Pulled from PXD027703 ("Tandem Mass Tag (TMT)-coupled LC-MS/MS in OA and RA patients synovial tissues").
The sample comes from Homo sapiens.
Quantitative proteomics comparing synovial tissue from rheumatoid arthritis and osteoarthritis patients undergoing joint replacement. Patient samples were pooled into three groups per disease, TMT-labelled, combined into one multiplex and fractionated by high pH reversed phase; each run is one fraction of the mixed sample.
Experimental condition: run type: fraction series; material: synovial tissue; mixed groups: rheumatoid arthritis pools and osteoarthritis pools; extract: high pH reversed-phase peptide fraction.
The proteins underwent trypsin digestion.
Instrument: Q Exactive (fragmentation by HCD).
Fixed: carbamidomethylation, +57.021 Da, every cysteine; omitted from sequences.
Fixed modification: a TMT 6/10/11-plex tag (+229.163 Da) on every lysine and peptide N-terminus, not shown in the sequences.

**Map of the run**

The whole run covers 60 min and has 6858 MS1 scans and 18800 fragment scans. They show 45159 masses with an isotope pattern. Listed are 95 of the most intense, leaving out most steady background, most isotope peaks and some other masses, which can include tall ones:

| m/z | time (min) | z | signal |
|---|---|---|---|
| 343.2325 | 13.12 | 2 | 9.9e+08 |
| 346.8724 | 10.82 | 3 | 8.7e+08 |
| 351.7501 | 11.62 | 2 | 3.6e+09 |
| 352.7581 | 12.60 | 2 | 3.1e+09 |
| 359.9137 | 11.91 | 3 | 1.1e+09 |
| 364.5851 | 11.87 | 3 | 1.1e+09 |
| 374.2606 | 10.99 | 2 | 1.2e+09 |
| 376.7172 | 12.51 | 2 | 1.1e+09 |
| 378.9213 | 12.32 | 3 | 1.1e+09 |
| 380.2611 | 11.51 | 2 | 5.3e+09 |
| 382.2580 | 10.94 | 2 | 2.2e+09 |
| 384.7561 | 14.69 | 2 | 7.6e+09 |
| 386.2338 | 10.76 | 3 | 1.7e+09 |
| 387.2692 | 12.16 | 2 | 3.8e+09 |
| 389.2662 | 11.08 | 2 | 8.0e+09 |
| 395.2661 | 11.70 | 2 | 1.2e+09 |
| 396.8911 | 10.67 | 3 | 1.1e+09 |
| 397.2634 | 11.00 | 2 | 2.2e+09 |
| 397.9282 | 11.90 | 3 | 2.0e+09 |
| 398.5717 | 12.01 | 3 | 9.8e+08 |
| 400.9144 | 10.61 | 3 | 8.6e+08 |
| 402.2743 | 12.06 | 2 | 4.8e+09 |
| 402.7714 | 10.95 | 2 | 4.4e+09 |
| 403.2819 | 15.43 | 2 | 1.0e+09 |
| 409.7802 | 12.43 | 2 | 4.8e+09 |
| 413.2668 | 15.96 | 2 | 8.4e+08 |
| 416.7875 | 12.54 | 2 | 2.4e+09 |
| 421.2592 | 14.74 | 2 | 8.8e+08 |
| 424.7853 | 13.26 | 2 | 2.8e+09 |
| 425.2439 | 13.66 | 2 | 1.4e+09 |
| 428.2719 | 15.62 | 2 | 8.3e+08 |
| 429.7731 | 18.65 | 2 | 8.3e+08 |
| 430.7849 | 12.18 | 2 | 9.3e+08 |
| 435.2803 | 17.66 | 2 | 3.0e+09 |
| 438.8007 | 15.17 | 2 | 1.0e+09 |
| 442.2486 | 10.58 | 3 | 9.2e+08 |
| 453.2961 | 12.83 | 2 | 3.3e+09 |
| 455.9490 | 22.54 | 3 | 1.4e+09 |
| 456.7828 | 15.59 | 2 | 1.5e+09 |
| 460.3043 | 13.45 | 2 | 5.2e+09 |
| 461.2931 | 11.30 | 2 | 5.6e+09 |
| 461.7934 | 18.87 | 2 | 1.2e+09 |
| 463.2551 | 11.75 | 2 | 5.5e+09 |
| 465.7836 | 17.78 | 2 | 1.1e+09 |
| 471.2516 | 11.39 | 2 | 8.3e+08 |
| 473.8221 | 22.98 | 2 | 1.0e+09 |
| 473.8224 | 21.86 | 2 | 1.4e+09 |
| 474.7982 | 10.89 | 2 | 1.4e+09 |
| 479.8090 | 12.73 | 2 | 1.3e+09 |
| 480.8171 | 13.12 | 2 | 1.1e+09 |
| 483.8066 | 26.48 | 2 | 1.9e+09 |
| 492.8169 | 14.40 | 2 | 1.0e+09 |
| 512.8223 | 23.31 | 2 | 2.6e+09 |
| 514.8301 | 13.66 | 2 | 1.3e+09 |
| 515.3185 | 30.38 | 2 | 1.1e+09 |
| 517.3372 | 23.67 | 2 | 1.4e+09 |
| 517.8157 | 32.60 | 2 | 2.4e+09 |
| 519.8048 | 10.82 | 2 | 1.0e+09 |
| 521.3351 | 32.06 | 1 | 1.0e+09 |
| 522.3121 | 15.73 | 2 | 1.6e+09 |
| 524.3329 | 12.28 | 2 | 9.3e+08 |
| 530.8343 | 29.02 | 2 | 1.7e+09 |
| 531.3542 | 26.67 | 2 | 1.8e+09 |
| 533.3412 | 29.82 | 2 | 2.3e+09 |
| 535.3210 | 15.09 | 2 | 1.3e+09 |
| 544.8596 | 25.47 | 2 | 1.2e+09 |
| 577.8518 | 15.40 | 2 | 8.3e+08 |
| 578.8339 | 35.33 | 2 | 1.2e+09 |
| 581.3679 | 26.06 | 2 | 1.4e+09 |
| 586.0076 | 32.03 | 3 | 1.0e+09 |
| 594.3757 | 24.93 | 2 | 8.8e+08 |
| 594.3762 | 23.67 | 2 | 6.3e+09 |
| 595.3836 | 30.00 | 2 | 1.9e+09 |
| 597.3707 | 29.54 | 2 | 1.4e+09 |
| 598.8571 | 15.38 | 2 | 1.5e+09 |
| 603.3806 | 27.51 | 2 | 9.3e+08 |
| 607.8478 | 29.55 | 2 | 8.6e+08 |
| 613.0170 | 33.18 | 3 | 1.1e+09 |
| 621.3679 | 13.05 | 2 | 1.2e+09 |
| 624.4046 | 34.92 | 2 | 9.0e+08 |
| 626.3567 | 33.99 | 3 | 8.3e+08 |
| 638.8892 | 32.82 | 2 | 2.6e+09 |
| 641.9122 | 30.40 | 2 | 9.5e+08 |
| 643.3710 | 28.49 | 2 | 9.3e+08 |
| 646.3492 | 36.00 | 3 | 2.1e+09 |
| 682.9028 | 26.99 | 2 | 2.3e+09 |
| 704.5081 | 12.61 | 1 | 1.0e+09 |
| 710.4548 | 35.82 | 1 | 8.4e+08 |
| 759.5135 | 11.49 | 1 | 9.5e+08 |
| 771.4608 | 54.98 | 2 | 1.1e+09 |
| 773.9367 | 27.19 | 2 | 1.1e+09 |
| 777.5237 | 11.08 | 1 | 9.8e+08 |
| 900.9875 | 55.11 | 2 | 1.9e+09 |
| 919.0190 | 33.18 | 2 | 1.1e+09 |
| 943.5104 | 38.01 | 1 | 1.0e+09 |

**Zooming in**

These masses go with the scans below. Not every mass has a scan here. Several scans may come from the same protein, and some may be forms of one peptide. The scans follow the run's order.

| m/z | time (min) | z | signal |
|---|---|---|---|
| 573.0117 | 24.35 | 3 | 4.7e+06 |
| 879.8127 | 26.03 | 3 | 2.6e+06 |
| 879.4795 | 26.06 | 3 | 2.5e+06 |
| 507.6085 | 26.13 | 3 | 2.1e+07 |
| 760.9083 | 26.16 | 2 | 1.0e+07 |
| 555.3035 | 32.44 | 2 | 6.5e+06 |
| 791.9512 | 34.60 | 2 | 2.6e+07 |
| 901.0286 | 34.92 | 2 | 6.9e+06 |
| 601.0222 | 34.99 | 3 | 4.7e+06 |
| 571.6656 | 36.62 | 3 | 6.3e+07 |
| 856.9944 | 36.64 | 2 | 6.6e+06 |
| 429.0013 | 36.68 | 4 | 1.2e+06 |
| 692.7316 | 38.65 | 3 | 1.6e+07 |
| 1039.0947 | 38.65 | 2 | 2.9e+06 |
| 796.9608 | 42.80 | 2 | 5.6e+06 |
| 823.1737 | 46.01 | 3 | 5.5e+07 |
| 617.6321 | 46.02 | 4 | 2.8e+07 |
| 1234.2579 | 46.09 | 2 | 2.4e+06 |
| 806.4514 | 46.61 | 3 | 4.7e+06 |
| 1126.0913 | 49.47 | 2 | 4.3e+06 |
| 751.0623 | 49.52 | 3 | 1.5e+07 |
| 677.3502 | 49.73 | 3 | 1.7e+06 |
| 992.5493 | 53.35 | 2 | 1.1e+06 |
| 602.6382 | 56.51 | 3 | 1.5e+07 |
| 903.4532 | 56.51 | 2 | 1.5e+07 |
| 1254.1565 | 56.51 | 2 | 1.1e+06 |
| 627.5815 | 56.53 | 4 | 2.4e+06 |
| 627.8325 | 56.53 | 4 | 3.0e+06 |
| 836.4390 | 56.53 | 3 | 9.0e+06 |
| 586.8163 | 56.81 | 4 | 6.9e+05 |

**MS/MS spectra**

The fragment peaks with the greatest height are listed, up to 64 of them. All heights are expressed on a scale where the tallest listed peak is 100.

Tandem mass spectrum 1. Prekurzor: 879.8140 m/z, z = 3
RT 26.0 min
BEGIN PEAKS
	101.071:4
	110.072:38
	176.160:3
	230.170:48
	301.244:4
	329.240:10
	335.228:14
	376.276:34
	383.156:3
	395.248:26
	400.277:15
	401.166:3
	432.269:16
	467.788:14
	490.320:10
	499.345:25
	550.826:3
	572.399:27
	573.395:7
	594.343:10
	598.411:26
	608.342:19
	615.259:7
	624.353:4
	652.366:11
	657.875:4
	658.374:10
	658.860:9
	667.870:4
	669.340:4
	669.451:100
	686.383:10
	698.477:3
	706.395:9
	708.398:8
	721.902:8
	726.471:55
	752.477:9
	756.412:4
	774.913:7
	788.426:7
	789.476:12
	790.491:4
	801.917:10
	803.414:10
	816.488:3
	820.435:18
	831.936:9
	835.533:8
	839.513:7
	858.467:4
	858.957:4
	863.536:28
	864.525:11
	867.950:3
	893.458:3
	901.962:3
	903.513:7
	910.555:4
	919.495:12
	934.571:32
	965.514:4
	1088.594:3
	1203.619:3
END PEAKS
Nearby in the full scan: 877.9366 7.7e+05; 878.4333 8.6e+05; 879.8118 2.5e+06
Assignment: VAVVQHAPSESVDNASM(+15.99)PPVK as its M+1 isotope
Estimated confidence: 0.99
Close rivals: none
Ion assignments:
ion	m/z
imm(Q)	101.071
imm(H)	110.072
cleaved tag	230.170
a1	301.244
b1	329.240
y4^2+	335.228
y1	376.276
b2	400.277
internal-PSES	401.166
b6^2+	432.269
b7^2+	467.788
b3	499.345
b9-H2O^2+	550.826
y3	572.399
b4	598.411
internal-PSESVD	615.259
b10^2+	624.353
b11-H2O^2+	658.860
b11^2+	667.870
y4	669.451
a5	698.477
b12-H2O^2+	708.398
b5	726.471
b13^2+	774.913
y13^2+	803.414
y5	816.488
b14^2+	831.936
a6	835.533
b6	863.536
b16-H2O^2+	901.962
y6	903.513
y7-CH4SO	910.555
b7	934.571
y8	1088.594
y9	1203.619

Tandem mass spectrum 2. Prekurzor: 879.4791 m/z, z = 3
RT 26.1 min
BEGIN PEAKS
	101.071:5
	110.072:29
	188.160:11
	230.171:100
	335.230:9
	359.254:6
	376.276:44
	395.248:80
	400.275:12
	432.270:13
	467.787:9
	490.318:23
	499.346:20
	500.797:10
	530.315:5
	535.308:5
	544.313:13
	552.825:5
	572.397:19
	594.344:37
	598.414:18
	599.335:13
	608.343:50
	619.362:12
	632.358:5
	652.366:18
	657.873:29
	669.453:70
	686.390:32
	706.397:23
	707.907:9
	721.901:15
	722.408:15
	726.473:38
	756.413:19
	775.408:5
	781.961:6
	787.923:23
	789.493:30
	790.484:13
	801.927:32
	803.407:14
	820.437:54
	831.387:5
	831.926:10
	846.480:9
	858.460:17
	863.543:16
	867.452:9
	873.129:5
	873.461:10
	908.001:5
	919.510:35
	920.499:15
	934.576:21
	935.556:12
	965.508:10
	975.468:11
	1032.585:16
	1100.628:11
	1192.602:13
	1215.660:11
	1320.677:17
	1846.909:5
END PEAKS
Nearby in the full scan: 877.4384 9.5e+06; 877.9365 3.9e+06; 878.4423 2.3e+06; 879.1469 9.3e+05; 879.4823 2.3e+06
Assignment: VAVVQHAPSESVDNASM(+15.99)PPVK
Estimated confidence: 0.99
Close rivals: none
Ion assignments:
ion	m/z
imm(Q)	101.071
imm(H)	110.072
cleaved tag	230.171
y4^2+	335.230
y1-NH3	359.254
y1	376.276
b2	400.275
b6^2+	432.270
b7^2+	467.787
b3	499.346
y3	572.397
b4	598.414
y4	669.453
b5	726.473
y13^2+	803.407
b14^2+	831.926
b15-H2O^2+	858.460
b6	863.543
b15^2+	867.452
prec-H2O^3+	873.461
b7	934.576
b9-H2O	1100.628

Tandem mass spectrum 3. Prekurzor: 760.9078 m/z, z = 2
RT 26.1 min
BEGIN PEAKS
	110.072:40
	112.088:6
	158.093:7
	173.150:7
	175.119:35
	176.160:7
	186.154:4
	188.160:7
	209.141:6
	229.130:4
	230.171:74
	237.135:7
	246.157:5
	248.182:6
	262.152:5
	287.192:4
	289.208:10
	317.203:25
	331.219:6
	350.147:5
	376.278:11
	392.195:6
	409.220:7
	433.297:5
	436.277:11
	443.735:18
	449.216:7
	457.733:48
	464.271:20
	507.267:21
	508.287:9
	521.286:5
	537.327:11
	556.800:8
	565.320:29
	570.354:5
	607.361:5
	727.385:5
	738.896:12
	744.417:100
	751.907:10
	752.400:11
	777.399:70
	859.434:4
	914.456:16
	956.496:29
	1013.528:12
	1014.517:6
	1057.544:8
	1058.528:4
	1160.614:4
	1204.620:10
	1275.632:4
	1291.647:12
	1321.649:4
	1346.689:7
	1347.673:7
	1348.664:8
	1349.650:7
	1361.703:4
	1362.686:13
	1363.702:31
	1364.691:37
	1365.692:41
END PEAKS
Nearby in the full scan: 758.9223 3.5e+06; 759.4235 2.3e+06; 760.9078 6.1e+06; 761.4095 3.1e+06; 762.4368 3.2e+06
Assignment: SFTPDHVVYAR
Estimated confidence: 0.99
Close rivals: none
Ion assignments:
ion	m/z
imm(H)	110.072
imm(R-NH3)	112.088
y1-NH3	158.093
y1	175.119
internal-HV-CO	209.141
y2-NH3	229.130
cleaved tag	230.171
internal-HV	237.135
y2	246.157
a1	289.208
b1	317.203
internal-PDH	350.147
y3-NH3	392.195
y3	409.220
a2	436.277
internal-PDHV	449.216
b6^2+	457.733
b2	464.271
b7^2+	507.267
y4	508.287
a3	537.327
b8^2+	556.800
b3	565.320
y5	607.361
y6-NH3	727.385
y6	744.417
prec-H2O^2+	751.907
prec-NH3^2+	752.400
b5	777.399
b6	914.456
y8	956.496
b7	1013.528
y9	1057.544
y10	1204.620
b10	1346.689

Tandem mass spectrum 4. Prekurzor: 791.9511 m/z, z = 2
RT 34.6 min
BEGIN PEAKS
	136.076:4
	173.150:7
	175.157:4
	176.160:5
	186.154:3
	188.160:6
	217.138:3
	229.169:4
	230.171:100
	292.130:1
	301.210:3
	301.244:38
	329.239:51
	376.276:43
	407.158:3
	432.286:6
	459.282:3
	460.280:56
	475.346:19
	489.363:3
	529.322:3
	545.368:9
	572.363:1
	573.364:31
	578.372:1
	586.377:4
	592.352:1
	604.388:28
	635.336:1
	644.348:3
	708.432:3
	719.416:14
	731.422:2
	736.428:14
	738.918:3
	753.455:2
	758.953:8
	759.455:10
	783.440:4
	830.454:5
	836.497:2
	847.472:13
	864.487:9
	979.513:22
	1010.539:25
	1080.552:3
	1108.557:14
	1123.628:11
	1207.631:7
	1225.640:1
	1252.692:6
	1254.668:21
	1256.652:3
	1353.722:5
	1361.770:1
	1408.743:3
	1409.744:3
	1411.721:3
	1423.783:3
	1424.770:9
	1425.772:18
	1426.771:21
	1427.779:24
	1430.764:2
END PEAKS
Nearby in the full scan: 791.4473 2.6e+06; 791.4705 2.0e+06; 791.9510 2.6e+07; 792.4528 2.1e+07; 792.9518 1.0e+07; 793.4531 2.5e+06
Assignment: VMIYQDEVK
Estimated confidence: 0.99
Close rivals: none
Ion assignments:
ion	m/z
imm(Y)	136.076
cleaved tag	230.171
internal-YQ	292.130
a1	301.244
b1	329.239
y1	376.276
internal-YQD	407.158
a2	432.286
b2	460.280
y2	475.346
a3	545.368
b3	573.364
y3-H2O	586.377
y3	604.388
a4	708.432
y4	719.416
b4	736.428
prec-NH3^2+	783.440
y5-NH3	830.454
a5	836.497
y5	847.472
b5	864.487
b6	979.513
y6	1010.539
b7	1108.557
y7	1123.628
b8	1207.631
y8	1254.668

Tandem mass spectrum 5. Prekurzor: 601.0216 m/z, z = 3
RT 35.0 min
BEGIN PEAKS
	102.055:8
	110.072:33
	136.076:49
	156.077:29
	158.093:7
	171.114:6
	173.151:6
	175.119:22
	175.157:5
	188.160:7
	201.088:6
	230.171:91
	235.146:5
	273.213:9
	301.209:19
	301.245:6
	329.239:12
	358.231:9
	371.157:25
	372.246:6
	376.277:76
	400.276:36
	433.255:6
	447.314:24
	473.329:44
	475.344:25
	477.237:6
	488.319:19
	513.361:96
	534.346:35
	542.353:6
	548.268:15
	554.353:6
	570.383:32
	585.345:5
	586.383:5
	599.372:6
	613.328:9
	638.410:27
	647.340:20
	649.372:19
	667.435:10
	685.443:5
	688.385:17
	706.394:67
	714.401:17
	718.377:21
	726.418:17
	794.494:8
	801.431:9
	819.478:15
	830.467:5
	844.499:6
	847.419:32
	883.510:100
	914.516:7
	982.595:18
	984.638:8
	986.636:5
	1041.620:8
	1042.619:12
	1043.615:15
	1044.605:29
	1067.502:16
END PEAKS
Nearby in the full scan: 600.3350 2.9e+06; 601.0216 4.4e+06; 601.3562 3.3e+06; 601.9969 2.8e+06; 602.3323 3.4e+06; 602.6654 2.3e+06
Assignment: AVLPTGDVIGDSAK
Estimated confidence: 0.99
Close rivals: none
Ion assignments:
ion	m/z
cleaved tag	230.171
a1	273.213
b1	301.209
internal-PTGD	371.157
y1	376.277
b2	400.276
y2	447.314
b3	513.361
y3	534.346
y4	649.372
y5-H2O	688.385
y5	706.394
y6	819.478
b7	883.510

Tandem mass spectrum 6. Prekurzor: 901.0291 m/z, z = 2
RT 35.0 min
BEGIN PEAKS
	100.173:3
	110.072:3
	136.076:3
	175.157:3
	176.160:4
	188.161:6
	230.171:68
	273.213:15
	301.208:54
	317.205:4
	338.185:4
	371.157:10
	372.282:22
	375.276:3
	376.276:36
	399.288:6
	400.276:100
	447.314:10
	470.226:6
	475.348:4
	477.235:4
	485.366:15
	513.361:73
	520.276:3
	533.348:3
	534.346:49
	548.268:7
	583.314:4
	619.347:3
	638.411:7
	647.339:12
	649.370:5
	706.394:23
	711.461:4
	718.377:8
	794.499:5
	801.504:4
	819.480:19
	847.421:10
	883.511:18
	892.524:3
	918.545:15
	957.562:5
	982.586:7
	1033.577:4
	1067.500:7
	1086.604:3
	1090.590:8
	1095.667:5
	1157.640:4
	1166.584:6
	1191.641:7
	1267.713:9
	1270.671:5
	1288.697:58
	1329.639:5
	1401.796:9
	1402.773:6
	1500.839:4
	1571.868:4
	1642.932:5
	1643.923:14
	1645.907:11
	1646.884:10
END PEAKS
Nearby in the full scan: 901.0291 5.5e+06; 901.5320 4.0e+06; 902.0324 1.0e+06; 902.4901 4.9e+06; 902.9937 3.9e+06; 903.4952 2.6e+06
The same neutral mass as scan 5, at another charge and at about the same time. Recurring here: scan 5's b3, b7, y1, y2, y3, y4, y5 and y6.
Assignment: AVLPTGDVIGDSAK
Estimated confidence: 0.99
Close rivals: none
Ion assignments:
ion	m/z
cleaved tag	230.171
a1	273.213
b1	301.208
internal-PTGD	371.157
a2	372.282
y1	376.276
b2	400.276
y2	447.314
internal-PTGDV	470.226
a3	485.366
b3	513.361
y3	534.346
internal-PTGDVI	583.314
y4	649.370
y5	706.394
b5	711.461
y6	819.480
b7	883.511
prec-NH3^2+	892.524
y7	918.545
b8	982.586
y8	1033.577
y9	1090.590
b9	1095.667
y10	1191.641
b11	1267.713
y11	1288.697
y13	1500.839

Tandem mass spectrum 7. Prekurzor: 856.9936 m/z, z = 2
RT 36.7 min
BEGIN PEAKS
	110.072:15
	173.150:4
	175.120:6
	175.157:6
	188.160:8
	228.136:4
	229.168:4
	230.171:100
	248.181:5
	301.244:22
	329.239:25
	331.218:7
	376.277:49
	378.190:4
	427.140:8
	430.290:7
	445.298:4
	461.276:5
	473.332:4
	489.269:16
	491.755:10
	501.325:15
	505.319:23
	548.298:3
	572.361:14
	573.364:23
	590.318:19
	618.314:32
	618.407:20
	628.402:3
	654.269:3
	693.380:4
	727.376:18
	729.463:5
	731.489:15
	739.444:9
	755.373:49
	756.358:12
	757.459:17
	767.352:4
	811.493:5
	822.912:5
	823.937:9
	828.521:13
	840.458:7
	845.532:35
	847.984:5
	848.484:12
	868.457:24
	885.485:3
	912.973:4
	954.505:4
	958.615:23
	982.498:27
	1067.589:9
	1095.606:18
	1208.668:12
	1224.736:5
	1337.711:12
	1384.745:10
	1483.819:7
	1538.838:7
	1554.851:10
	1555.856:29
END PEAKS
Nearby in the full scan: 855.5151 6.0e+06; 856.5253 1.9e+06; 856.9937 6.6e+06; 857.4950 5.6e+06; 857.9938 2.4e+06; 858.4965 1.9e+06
Assignment: VCEHLNLLEK
Estimated confidence: 0.99
Close rivals: none
Ion assignments:
ion	m/z
imm(H)	110.072
internal-LN	228.136
cleaved tag	230.171
a1	301.244
b1	329.239
y1	376.277
internal-CEH	427.140
a2	461.276
b2	489.269
b6^2+	491.755
y2	505.319
b7^2+	548.298
a3	590.318
b3	618.314
y3	618.407
a4	727.376
y4	731.489
b4	755.373
a5	840.458
y5	845.532
prec-H2O^2+	847.984
prec-NH3^2+	848.484
b5	868.457
a6	954.505
y6	958.615
b6	982.498
b8	1208.668
b9	1337.711
y9	1384.745

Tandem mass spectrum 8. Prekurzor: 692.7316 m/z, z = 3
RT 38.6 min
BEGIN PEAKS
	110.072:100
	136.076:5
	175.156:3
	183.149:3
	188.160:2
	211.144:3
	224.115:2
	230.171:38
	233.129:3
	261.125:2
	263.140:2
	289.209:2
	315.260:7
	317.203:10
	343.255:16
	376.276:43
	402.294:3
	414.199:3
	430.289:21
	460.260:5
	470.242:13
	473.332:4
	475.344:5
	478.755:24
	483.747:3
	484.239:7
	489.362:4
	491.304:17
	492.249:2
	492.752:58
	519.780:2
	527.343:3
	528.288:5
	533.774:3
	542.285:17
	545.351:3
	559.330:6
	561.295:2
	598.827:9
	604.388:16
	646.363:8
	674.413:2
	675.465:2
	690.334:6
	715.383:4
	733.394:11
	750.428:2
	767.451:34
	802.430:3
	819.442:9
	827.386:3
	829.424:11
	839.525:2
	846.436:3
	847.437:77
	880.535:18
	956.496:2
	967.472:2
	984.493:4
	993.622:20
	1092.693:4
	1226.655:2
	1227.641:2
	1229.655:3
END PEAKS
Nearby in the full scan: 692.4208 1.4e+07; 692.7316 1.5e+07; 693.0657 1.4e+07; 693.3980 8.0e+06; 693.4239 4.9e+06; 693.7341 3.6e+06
Assignment: TEVSSNHVLIYLDK
Estimated confidence: 0.99
Close rivals: none
Ion assignments:
ion	m/z
imm(H)	110.072
imm(Y)	136.076
cleaved tag	230.171
y1	376.276
b2	460.260
b7-H2O^2+	483.747
b7-NH3^2+	484.239
y2	491.304
b7^2+	492.752
b8-NH3^2+	533.774
b8^2+	542.285
b3	559.330
b9^2+	598.827
y3	604.388
b4	646.363
b5-H2O	715.383
b5	733.394
y4-NH3	750.428
y4	767.451
a6	819.442
b6-H2O	829.424
b6	847.437
y5	880.535
a7	956.496
b7-NH3	967.472
b7	984.493
y6	993.622
y7	1092.693

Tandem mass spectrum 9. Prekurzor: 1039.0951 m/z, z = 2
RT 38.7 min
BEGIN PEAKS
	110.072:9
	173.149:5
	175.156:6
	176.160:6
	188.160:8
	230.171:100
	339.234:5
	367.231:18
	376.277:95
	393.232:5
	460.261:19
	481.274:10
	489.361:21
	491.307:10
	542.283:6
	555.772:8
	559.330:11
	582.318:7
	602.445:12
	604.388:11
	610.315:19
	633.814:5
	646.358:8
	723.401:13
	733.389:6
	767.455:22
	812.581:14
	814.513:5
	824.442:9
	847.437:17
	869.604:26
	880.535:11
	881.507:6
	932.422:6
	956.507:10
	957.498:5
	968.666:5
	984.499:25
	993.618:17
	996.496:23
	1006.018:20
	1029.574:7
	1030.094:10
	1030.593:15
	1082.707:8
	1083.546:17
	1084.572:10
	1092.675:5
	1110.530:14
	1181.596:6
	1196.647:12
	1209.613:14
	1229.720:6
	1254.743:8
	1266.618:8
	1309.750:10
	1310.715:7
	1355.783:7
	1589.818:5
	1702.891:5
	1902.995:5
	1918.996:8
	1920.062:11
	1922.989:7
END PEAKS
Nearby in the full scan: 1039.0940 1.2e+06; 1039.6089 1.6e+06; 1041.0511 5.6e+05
Assignment: TEVSSNHVLIYLDK as its M+1 isotope
Estimated confidence: 0.99
Close rivals: none
Ion assignments:
ion	m/z
imm(H)	110.072
cleaved tag	230.171
y1	376.277
b2	460.261
y2	491.307
b8^2+	542.283
b3	559.330
y3	604.388
b4	646.358
b5	733.389
y4	767.455
b6	847.437
y5	880.535
a7	956.507
b7	984.499
y6	993.618
prec-H2O^2+	1029.574
prec-NH3^2+	1030.094
prec-NH3^2+ iso1	1030.593
b8	1083.546
y7	1092.675
b9	1196.647
b10	1309.750

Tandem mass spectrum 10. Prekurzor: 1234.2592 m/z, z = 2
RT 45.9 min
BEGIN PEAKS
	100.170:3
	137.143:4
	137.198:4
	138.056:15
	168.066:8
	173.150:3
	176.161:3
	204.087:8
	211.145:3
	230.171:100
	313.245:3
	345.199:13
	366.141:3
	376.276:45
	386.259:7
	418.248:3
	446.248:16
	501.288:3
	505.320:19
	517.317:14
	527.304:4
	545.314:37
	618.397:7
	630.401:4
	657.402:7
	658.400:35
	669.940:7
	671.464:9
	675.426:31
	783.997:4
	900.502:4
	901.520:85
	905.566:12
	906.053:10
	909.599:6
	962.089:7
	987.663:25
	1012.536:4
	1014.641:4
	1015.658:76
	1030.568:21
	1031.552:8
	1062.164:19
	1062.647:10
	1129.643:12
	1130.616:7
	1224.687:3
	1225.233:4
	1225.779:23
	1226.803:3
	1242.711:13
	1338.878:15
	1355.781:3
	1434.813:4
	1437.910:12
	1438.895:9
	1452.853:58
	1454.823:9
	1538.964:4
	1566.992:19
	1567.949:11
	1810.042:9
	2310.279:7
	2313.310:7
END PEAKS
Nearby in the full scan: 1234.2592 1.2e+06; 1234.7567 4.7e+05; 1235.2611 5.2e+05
Assignment: DTVIKPLLVEPEGLEK
Estimated confidence: 0.99
Close rivals: none
Ion assignments:
ion	m/z
internal-PL	211.145
cleaved tag	230.171
b1	345.199
y1	376.276
a2	418.248
b2	446.248
y2	505.320
a3	517.317
b3-H2O	527.304
b3	545.314
y3	618.397
a4	630.401
y4-H2O	657.402
b4	658.400
b8^2+	669.940
internal-TVIK	671.464
y4	675.426
b10^2+	783.997
y6	901.520
y12^2+	905.566
y13^2+	962.089
a5	987.663
y7-H2O	1012.536
b5	1015.658
y7	1030.568
y15^2+	1062.164
y8	1129.643
y9-H2O	1224.687
prec-H2O^2+	1225.233
b7	1225.779
y9	1242.711
b8	1338.878
y10	1355.781
y11	1452.853
b10	1566.992

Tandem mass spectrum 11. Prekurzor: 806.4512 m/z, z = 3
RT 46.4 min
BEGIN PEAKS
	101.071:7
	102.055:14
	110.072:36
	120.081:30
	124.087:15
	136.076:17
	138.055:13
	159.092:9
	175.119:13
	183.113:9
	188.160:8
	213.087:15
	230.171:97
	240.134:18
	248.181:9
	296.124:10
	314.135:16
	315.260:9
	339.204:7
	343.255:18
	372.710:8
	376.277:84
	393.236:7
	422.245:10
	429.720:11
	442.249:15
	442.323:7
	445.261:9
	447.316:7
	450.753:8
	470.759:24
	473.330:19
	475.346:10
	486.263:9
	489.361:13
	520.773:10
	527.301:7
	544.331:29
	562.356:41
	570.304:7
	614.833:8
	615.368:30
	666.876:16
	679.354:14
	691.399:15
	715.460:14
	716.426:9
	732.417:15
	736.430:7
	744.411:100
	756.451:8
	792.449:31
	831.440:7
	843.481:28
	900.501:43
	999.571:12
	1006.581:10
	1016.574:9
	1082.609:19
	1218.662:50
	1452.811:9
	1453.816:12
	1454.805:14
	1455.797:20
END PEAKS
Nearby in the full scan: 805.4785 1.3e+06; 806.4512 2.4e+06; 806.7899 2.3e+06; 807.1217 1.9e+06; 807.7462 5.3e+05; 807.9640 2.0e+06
Assignment: SAGVAEVGVTVPDTITEWK
Estimated confidence: 0.99
Close rivals: none
Ion assignments:
ion	m/z
imm(E)	102.055
imm(W)	159.092
internal-PD	213.087
cleaved tag	230.171
internal-PDT-H2O	296.124
internal-PDT	314.135
y1	376.277
b3	445.261
b4	544.331
y2	562.356
b5	615.368
y3	691.399
b6	744.411
y4	792.449
b7	843.481
b8	900.501
b9	999.571
y6	1006.581
b10-H2O	1082.609
y8	1218.662

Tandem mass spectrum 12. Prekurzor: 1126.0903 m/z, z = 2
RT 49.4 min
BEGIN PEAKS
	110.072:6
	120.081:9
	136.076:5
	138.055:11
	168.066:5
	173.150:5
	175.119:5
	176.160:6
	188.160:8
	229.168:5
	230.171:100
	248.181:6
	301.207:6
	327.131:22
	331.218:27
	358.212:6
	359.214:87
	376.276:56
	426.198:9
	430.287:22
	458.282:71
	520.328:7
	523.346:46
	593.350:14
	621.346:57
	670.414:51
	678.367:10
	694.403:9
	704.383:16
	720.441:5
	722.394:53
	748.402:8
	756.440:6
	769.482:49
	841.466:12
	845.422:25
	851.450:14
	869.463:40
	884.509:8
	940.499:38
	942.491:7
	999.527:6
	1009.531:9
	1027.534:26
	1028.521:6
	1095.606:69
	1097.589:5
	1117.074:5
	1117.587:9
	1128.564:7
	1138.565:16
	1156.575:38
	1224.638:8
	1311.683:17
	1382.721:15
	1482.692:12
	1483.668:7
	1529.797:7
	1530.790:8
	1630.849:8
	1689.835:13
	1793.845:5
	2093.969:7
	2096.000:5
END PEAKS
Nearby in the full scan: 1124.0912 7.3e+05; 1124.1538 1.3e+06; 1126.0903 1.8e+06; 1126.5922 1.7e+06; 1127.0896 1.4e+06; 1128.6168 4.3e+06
Assignment: EVYTFASEPNDVFFK
Estimated confidence: 0.99
Close rivals: none
Ion assignments:
ion	m/z
imm(F)	120.081
imm(Y)	136.076
cleaved tag	230.171
internal-PND	327.131
a1	331.218
b1	359.214
y1	376.276
internal-PNDV	426.198
a2	430.287
b2	458.282
y2	523.346
a3	593.350
b3	621.346
y3	670.414
a4	694.403
b4-H2O	704.383
b4	722.394
y4	769.482
a5	841.466
b5-H2O	851.450
b5	869.463
y5	884.509
b6	940.499
b7-H2O	1009.531
b7	1027.534
y7	1095.606
prec-NH3^2+	1117.587
b8-H2O	1138.565
b8	1156.575
y8	1224.638
y9	1311.683
y10	1382.721
b11	1482.692
y11	1529.797
y11 iso1	1530.790
y12	1630.849

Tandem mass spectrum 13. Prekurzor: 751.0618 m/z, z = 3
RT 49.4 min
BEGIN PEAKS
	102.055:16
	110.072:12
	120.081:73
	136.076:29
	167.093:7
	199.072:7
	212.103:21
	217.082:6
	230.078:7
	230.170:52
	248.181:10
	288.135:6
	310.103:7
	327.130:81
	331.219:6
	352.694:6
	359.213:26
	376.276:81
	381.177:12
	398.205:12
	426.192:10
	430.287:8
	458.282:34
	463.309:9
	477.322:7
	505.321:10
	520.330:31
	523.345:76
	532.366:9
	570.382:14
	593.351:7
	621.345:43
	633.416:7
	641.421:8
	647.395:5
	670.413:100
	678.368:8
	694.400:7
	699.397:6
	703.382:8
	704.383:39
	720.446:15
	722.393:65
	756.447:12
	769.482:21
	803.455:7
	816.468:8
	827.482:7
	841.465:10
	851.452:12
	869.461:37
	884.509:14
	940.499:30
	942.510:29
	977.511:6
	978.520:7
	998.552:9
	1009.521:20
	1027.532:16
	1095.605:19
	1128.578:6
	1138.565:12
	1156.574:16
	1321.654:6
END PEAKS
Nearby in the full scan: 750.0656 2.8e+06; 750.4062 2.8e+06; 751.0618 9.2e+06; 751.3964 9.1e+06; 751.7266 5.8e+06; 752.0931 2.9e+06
Same neutral mass as scan 12, in a different charge state and at about the same time. Recurring here: scan 12's b7, b8, y1, y2, y3, y4, y5 and y7.
Assignment: EVYTFASEPNDVFFK
Estimated confidence: 0.99
Close rivals: none
Ion assignments:
ion	m/z
imm(E)	102.055
imm(F)	120.081
imm(Y)	136.076
internal-SE-H2O	199.072
internal-PN	212.103
internal-SE	217.082
internal-ND	230.078
cleaved tag	230.170
internal-PND	327.130
a1	331.219
b1	359.213
y1	376.276
a2	430.287
b2	458.282
y2	523.345
a3	593.351
b3	621.345
y3	670.413
a4	694.400
b4-H2O	704.383
b4	722.393
y4	769.482
a5	841.465
b5-H2O	851.452
b5	869.461
y5	884.509
b6	940.499
y6	998.552
b7-H2O	1009.521
b7	1027.532
y7	1095.605
a8	1128.578
b8-H2O	1138.565
b8	1156.574

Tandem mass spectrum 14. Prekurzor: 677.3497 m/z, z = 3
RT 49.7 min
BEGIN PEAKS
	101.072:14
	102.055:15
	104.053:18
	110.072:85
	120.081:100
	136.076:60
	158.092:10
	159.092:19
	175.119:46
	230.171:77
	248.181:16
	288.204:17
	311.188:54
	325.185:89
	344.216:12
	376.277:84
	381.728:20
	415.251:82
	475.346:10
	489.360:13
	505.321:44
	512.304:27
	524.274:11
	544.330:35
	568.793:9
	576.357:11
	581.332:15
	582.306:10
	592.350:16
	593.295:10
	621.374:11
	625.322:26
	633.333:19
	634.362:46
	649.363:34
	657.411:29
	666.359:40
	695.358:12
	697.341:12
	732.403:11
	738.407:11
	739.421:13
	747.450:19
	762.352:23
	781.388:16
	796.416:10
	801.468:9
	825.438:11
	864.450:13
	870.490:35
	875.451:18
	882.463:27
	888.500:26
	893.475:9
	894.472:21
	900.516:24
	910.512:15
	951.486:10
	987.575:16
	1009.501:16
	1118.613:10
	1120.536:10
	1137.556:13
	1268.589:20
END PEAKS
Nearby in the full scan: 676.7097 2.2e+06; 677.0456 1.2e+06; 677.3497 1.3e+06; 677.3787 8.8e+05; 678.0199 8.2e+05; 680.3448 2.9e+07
Assignment: NAPHLMQDLDTYLGGR
Estimated confidence: 0.99
Close rivals: none
Ion assignments:
ion	m/z
imm(Q)	101.072
imm(M)	104.053
imm(H)	110.072
imm(Y)	136.076
y1-NH3	158.092
y1	175.119
cleaved tag	230.171
b4^2+	325.185
b1	344.216
b5^2+	381.728
b2	415.251
b3	512.304
b8^2+	568.793
b4	649.363
y6	666.359
y7	781.388
y8	894.472
y9	1009.501
y10-NH3	1120.536
y10	1137.556
y11	1268.589

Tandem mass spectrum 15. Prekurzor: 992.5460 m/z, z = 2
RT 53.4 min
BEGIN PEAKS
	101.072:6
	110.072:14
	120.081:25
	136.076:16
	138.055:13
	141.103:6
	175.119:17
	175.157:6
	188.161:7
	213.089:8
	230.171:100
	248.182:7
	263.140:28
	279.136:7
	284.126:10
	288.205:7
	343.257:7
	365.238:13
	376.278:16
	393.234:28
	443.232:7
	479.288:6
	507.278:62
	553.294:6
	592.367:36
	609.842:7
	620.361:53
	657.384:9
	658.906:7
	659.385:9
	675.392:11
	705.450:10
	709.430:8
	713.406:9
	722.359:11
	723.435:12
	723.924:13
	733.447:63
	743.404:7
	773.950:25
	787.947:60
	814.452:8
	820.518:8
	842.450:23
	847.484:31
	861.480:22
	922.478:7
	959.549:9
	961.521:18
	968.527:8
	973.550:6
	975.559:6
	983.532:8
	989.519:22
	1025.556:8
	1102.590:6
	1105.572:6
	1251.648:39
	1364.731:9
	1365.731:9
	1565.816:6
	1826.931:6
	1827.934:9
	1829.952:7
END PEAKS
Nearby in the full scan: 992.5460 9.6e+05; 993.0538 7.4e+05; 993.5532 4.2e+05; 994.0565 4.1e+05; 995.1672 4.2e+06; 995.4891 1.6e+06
Assignment: YNILPEKEEFPF
Estimated confidence: 0.99
Close rivals: none
Ion assignments:
ion	m/z
imm(F)	120.081
imm(Y)	136.076
cleaved tag	230.171
y2	263.140
a1	365.238
b1	393.234
a2	479.288
b2	507.278
a3	592.367
b3	620.361
b7^2+	658.906
a4	705.450
internal-PEKE	713.406
b4	733.447
b9^2+	787.947
internal-PEKEE	842.450
b10^2+	861.480
b6	959.549
prec-H2O^2+	983.532
internal-PEKEEF	989.519
y6	1025.556
y8	1251.648
y9	1364.731
y9 iso1	1365.731

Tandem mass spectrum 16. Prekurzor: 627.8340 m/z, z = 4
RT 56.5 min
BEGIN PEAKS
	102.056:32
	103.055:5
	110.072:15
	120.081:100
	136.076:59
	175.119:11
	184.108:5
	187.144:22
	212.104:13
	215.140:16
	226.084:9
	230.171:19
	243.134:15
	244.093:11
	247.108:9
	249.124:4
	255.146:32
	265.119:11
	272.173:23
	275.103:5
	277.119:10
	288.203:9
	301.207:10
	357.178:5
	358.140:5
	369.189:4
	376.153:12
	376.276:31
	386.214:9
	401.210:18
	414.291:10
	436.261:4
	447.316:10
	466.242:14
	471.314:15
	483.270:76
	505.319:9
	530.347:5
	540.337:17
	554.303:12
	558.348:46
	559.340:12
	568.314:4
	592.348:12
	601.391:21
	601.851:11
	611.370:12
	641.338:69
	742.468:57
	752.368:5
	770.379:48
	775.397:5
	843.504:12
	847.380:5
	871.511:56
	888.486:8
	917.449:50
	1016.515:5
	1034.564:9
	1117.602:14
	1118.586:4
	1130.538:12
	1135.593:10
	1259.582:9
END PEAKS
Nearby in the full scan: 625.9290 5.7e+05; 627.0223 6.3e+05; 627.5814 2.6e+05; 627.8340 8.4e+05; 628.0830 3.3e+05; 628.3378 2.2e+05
Assignment: ALGSAIEYTIENVFESAPNPR as its M+1 isotope
Estimated confidence: 0.98
Close rivals: none
Ion assignments:
ion	m/z
imm(E)	102.056
imm(F)	120.081
imm(Y)	136.076
y1	175.119
internal-PN-CO	184.108
internal-TI-CO	187.144
internal-PN	212.104
internal-TI	215.140
internal-EN-H2O	226.084
cleaved tag	230.171
internal-IE	243.134
internal-EN	244.093
internal-YT-H2O	247.108
internal-FE-CO	249.124
y2-NH3	255.146
internal-YT	265.119
y2	272.173
internal-FE	277.119
b1	301.207
internal-IEN	357.178
y3-NH3	369.189
y3	386.214
b2	414.291
y4-NH3	466.242
b3	471.314
y4	483.270
a4	530.347
b4-H2O	540.337
y5	554.303
b4	558.348
b5-H2O	611.370
y6	641.338
b6	742.468
y7-H2O	752.368
y7	770.379
b7	871.511
y8	917.449
y9	1016.515
b8	1034.564
b9-H2O	1117.602

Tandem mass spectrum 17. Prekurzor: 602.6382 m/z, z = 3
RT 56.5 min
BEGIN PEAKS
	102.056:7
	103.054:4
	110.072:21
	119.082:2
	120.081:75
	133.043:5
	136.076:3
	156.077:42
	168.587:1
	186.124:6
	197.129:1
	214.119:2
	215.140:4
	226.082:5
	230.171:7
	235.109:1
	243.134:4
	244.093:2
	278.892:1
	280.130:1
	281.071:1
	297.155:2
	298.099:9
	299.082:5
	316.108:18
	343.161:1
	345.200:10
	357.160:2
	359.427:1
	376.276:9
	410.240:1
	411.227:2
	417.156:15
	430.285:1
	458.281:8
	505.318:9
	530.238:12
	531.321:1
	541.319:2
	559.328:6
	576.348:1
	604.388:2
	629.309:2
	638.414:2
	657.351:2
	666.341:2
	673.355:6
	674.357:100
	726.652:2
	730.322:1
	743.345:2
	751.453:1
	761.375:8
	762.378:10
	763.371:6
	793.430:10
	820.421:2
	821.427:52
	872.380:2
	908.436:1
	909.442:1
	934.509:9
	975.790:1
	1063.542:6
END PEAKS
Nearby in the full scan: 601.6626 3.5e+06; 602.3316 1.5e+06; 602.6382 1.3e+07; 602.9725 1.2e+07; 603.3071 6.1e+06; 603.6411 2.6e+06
Assignment: DLTDFLENVLTCH
Estimated confidence: 0.99
Close rivals: none
Ion assignments:
ion	m/z
imm(E)	102.056
imm(H)	110.072
imm(F)	120.081
imm(C(cam))	133.043
y1	156.077
internal-NV-CO	186.124
internal-LT-H2O	197.129
internal-NV	214.119
internal-LT	215.140
internal-EN-H2O	226.082
cleaved tag	230.171
internal-LE	243.134
internal-EN	244.093
y2-H2O	298.099
y2	316.108
internal-ENV	343.161
b1	345.200
y3	417.156
a2	430.285
b2	458.281
y4	530.238
b3-H2O	541.319
b3	559.328
y5	629.309
b4	674.357
y6	743.345
a5	793.430
b5	821.427
b6	934.509
b7	1063.542

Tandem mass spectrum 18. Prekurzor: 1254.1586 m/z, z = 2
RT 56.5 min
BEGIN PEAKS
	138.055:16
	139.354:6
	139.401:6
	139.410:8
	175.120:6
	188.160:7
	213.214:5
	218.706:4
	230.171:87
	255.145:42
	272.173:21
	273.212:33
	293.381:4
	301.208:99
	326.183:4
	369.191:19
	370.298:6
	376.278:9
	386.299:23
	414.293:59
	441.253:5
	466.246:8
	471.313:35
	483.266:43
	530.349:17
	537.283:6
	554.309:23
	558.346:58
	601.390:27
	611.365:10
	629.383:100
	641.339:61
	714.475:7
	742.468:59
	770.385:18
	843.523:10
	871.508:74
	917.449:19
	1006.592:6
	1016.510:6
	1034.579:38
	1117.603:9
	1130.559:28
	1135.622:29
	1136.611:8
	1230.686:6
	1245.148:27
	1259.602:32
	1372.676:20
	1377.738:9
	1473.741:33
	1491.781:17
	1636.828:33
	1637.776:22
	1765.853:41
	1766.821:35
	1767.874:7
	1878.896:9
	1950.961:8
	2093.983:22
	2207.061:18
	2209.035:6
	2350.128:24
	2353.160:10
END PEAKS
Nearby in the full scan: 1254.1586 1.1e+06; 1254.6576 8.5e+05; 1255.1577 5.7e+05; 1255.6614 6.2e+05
Assignment: ALGSAIEYTIENVFESAPNPR
Estimated confidence: 0.99
Close rivals: none
Ion assignments:
ion	m/z
y1	175.120
cleaved tag	230.171
y2-NH3	255.145
y2	272.173
a1	273.212
b1	301.208
y3-NH3	369.191
a2	386.299
b2	414.293
y4-NH3	466.246
b3	471.313
y4	483.266
a4	530.349
y5-NH3	537.283
y5	554.309
b4	558.346
a5	601.390
b5-H2O	611.365
b5	629.383
y6	641.339
a6	714.475
b6	742.468
y7	770.385
b7	871.508
y8	917.449
y9	1016.510
b8	1034.579
b9-H2O	1117.603
y10	1130.559
b9	1135.622
b10-H2O	1230.686
prec-H2O^2+	1245.148
y11	1259.602
y12	1372.676
b11	1377.738
y13	1473.741
b12	1491.781
y14	1636.828
y15	1765.853
y16	1878.896
y19	2093.983
y20	2207.061

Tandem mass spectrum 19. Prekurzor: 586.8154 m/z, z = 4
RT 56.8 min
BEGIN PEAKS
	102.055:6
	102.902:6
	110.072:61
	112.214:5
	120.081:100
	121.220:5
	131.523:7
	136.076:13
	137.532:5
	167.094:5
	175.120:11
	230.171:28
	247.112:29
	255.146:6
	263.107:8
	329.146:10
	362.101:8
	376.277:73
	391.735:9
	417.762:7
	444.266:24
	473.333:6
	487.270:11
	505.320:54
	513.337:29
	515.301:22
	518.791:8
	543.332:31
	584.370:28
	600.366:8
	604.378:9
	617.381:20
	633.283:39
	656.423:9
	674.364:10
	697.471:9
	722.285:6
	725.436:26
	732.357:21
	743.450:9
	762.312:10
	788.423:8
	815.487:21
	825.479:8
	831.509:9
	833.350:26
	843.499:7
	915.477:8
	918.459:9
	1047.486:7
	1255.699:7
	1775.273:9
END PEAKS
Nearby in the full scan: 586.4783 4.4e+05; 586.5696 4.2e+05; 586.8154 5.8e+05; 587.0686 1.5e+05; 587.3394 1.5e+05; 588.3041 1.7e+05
Assignment: DVVLSIVNDLTIAESNCPR
Estimated confidence: 0.99
Close rivals: none
Ion assignments:
ion	m/z
imm(E)	102.055
y1	175.120
cleaved tag	230.171
y2-NH3	255.146
internal-VND	329.146
b2	444.266
b3	543.332
y5	633.283
b4	656.423
b5-H2O	725.436
b5	743.450
y6	762.312
y7	833.350
y9	1047.486

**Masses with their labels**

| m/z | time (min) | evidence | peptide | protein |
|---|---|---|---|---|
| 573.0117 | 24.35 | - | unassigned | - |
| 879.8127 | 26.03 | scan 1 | VAVVQHAPSESVDNASM(+15.99)PPVK as its M+1 isotope | COL6A3 |
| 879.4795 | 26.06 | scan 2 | VAVVQHAPSESVDNASM(+15.99)PPVK | COL6A3 |
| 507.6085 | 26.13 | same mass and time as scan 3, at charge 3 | SFTPDHVVYAR | CAVIN1 |
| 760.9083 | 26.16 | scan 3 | SFTPDHVVYAR | CAVIN1 |
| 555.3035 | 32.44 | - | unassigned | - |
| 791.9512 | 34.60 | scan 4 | VMIYQDEVK | CAVIN1 |
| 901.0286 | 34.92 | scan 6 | AVLPTGDVIGDSAK | A2M |
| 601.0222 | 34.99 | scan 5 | AVLPTGDVIGDSAK | A2M |
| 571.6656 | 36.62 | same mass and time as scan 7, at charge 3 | VCEHLNLLEK | EPB41L2 (or a close relative) |
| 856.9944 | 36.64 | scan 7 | VCEHLNLLEK | EPB41L2 (or a close relative) |
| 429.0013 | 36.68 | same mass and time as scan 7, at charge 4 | VCEHLNLLEK | EPB41L2 (or a close relative) |
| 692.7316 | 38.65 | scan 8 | TEVSSNHVLIYLDK | A2M |
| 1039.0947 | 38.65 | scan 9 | TEVSSNHVLIYLDK as its M+1 isotope | A2M |
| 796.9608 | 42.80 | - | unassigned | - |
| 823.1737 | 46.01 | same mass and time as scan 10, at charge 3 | DTVIKPLLVEPEGLEK | A2M |
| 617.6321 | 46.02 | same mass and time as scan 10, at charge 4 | DTVIKPLLVEPEGLEK | A2M |
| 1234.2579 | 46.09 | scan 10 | DTVIKPLLVEPEGLEK | A2M |
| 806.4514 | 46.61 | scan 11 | SAGVAEVGVTVPDTITEWK | A2M |
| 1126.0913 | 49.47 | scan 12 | EVYTFASEPNDVFFK | COL6A3 |
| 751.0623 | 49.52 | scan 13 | EVYTFASEPNDVFFK | COL6A3 |
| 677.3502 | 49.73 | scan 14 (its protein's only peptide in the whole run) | NAPHLMQDLDTYLGGR | HPGDS (rests on one peptide) |
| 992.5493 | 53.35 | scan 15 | YNILPEKEEFPF | A2M |
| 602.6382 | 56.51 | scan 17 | DLTDFLENVLTCH | COL6A3 |
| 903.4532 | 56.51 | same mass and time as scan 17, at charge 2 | DLTDFLENVLTCH | COL6A3 |
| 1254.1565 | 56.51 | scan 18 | ALGSAIEYTIENVFESAPNPR | COL6A3 |
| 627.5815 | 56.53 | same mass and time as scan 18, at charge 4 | ALGSAIEYTIENVFESAPNPR | COL6A3 |
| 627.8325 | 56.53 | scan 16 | ALGSAIEYTIENVFESAPNPR as its M+1 isotope | COL6A3 |
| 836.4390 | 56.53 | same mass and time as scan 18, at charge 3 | ALGSAIEYTIENVFESAPNPR | COL6A3 |
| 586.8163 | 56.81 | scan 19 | DVVLSIVNDLTIAESNCPR | COL6A3 |

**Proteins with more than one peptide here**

- Scans 1, 2, 12, 13, 16, 17, 18 and 19: 5 peptides of Collagen alpha-3(VI) chain (COL6A3, P12111). These scans cover residues 2423-2441, 2573-2585, 2664-2684, 2714-2734 and 2782-2796 of its 3177 residues.
- Scans 3 and 4: 2 peptides of Caveolae-associated protein 1 (CAVIN1, Q6NZI2). These scans cover residues 153-161 and 300-310 of its 390 residues.
- Scans 5, 6, 8, 9, 10, 11 and 15: 5 peptides of Alpha-2-macroglobulin (A2M, P01023). These scans cover residues 544-557, 748-766, 897-912, 1330-1341 and 1408-1421 of its 1474 residues.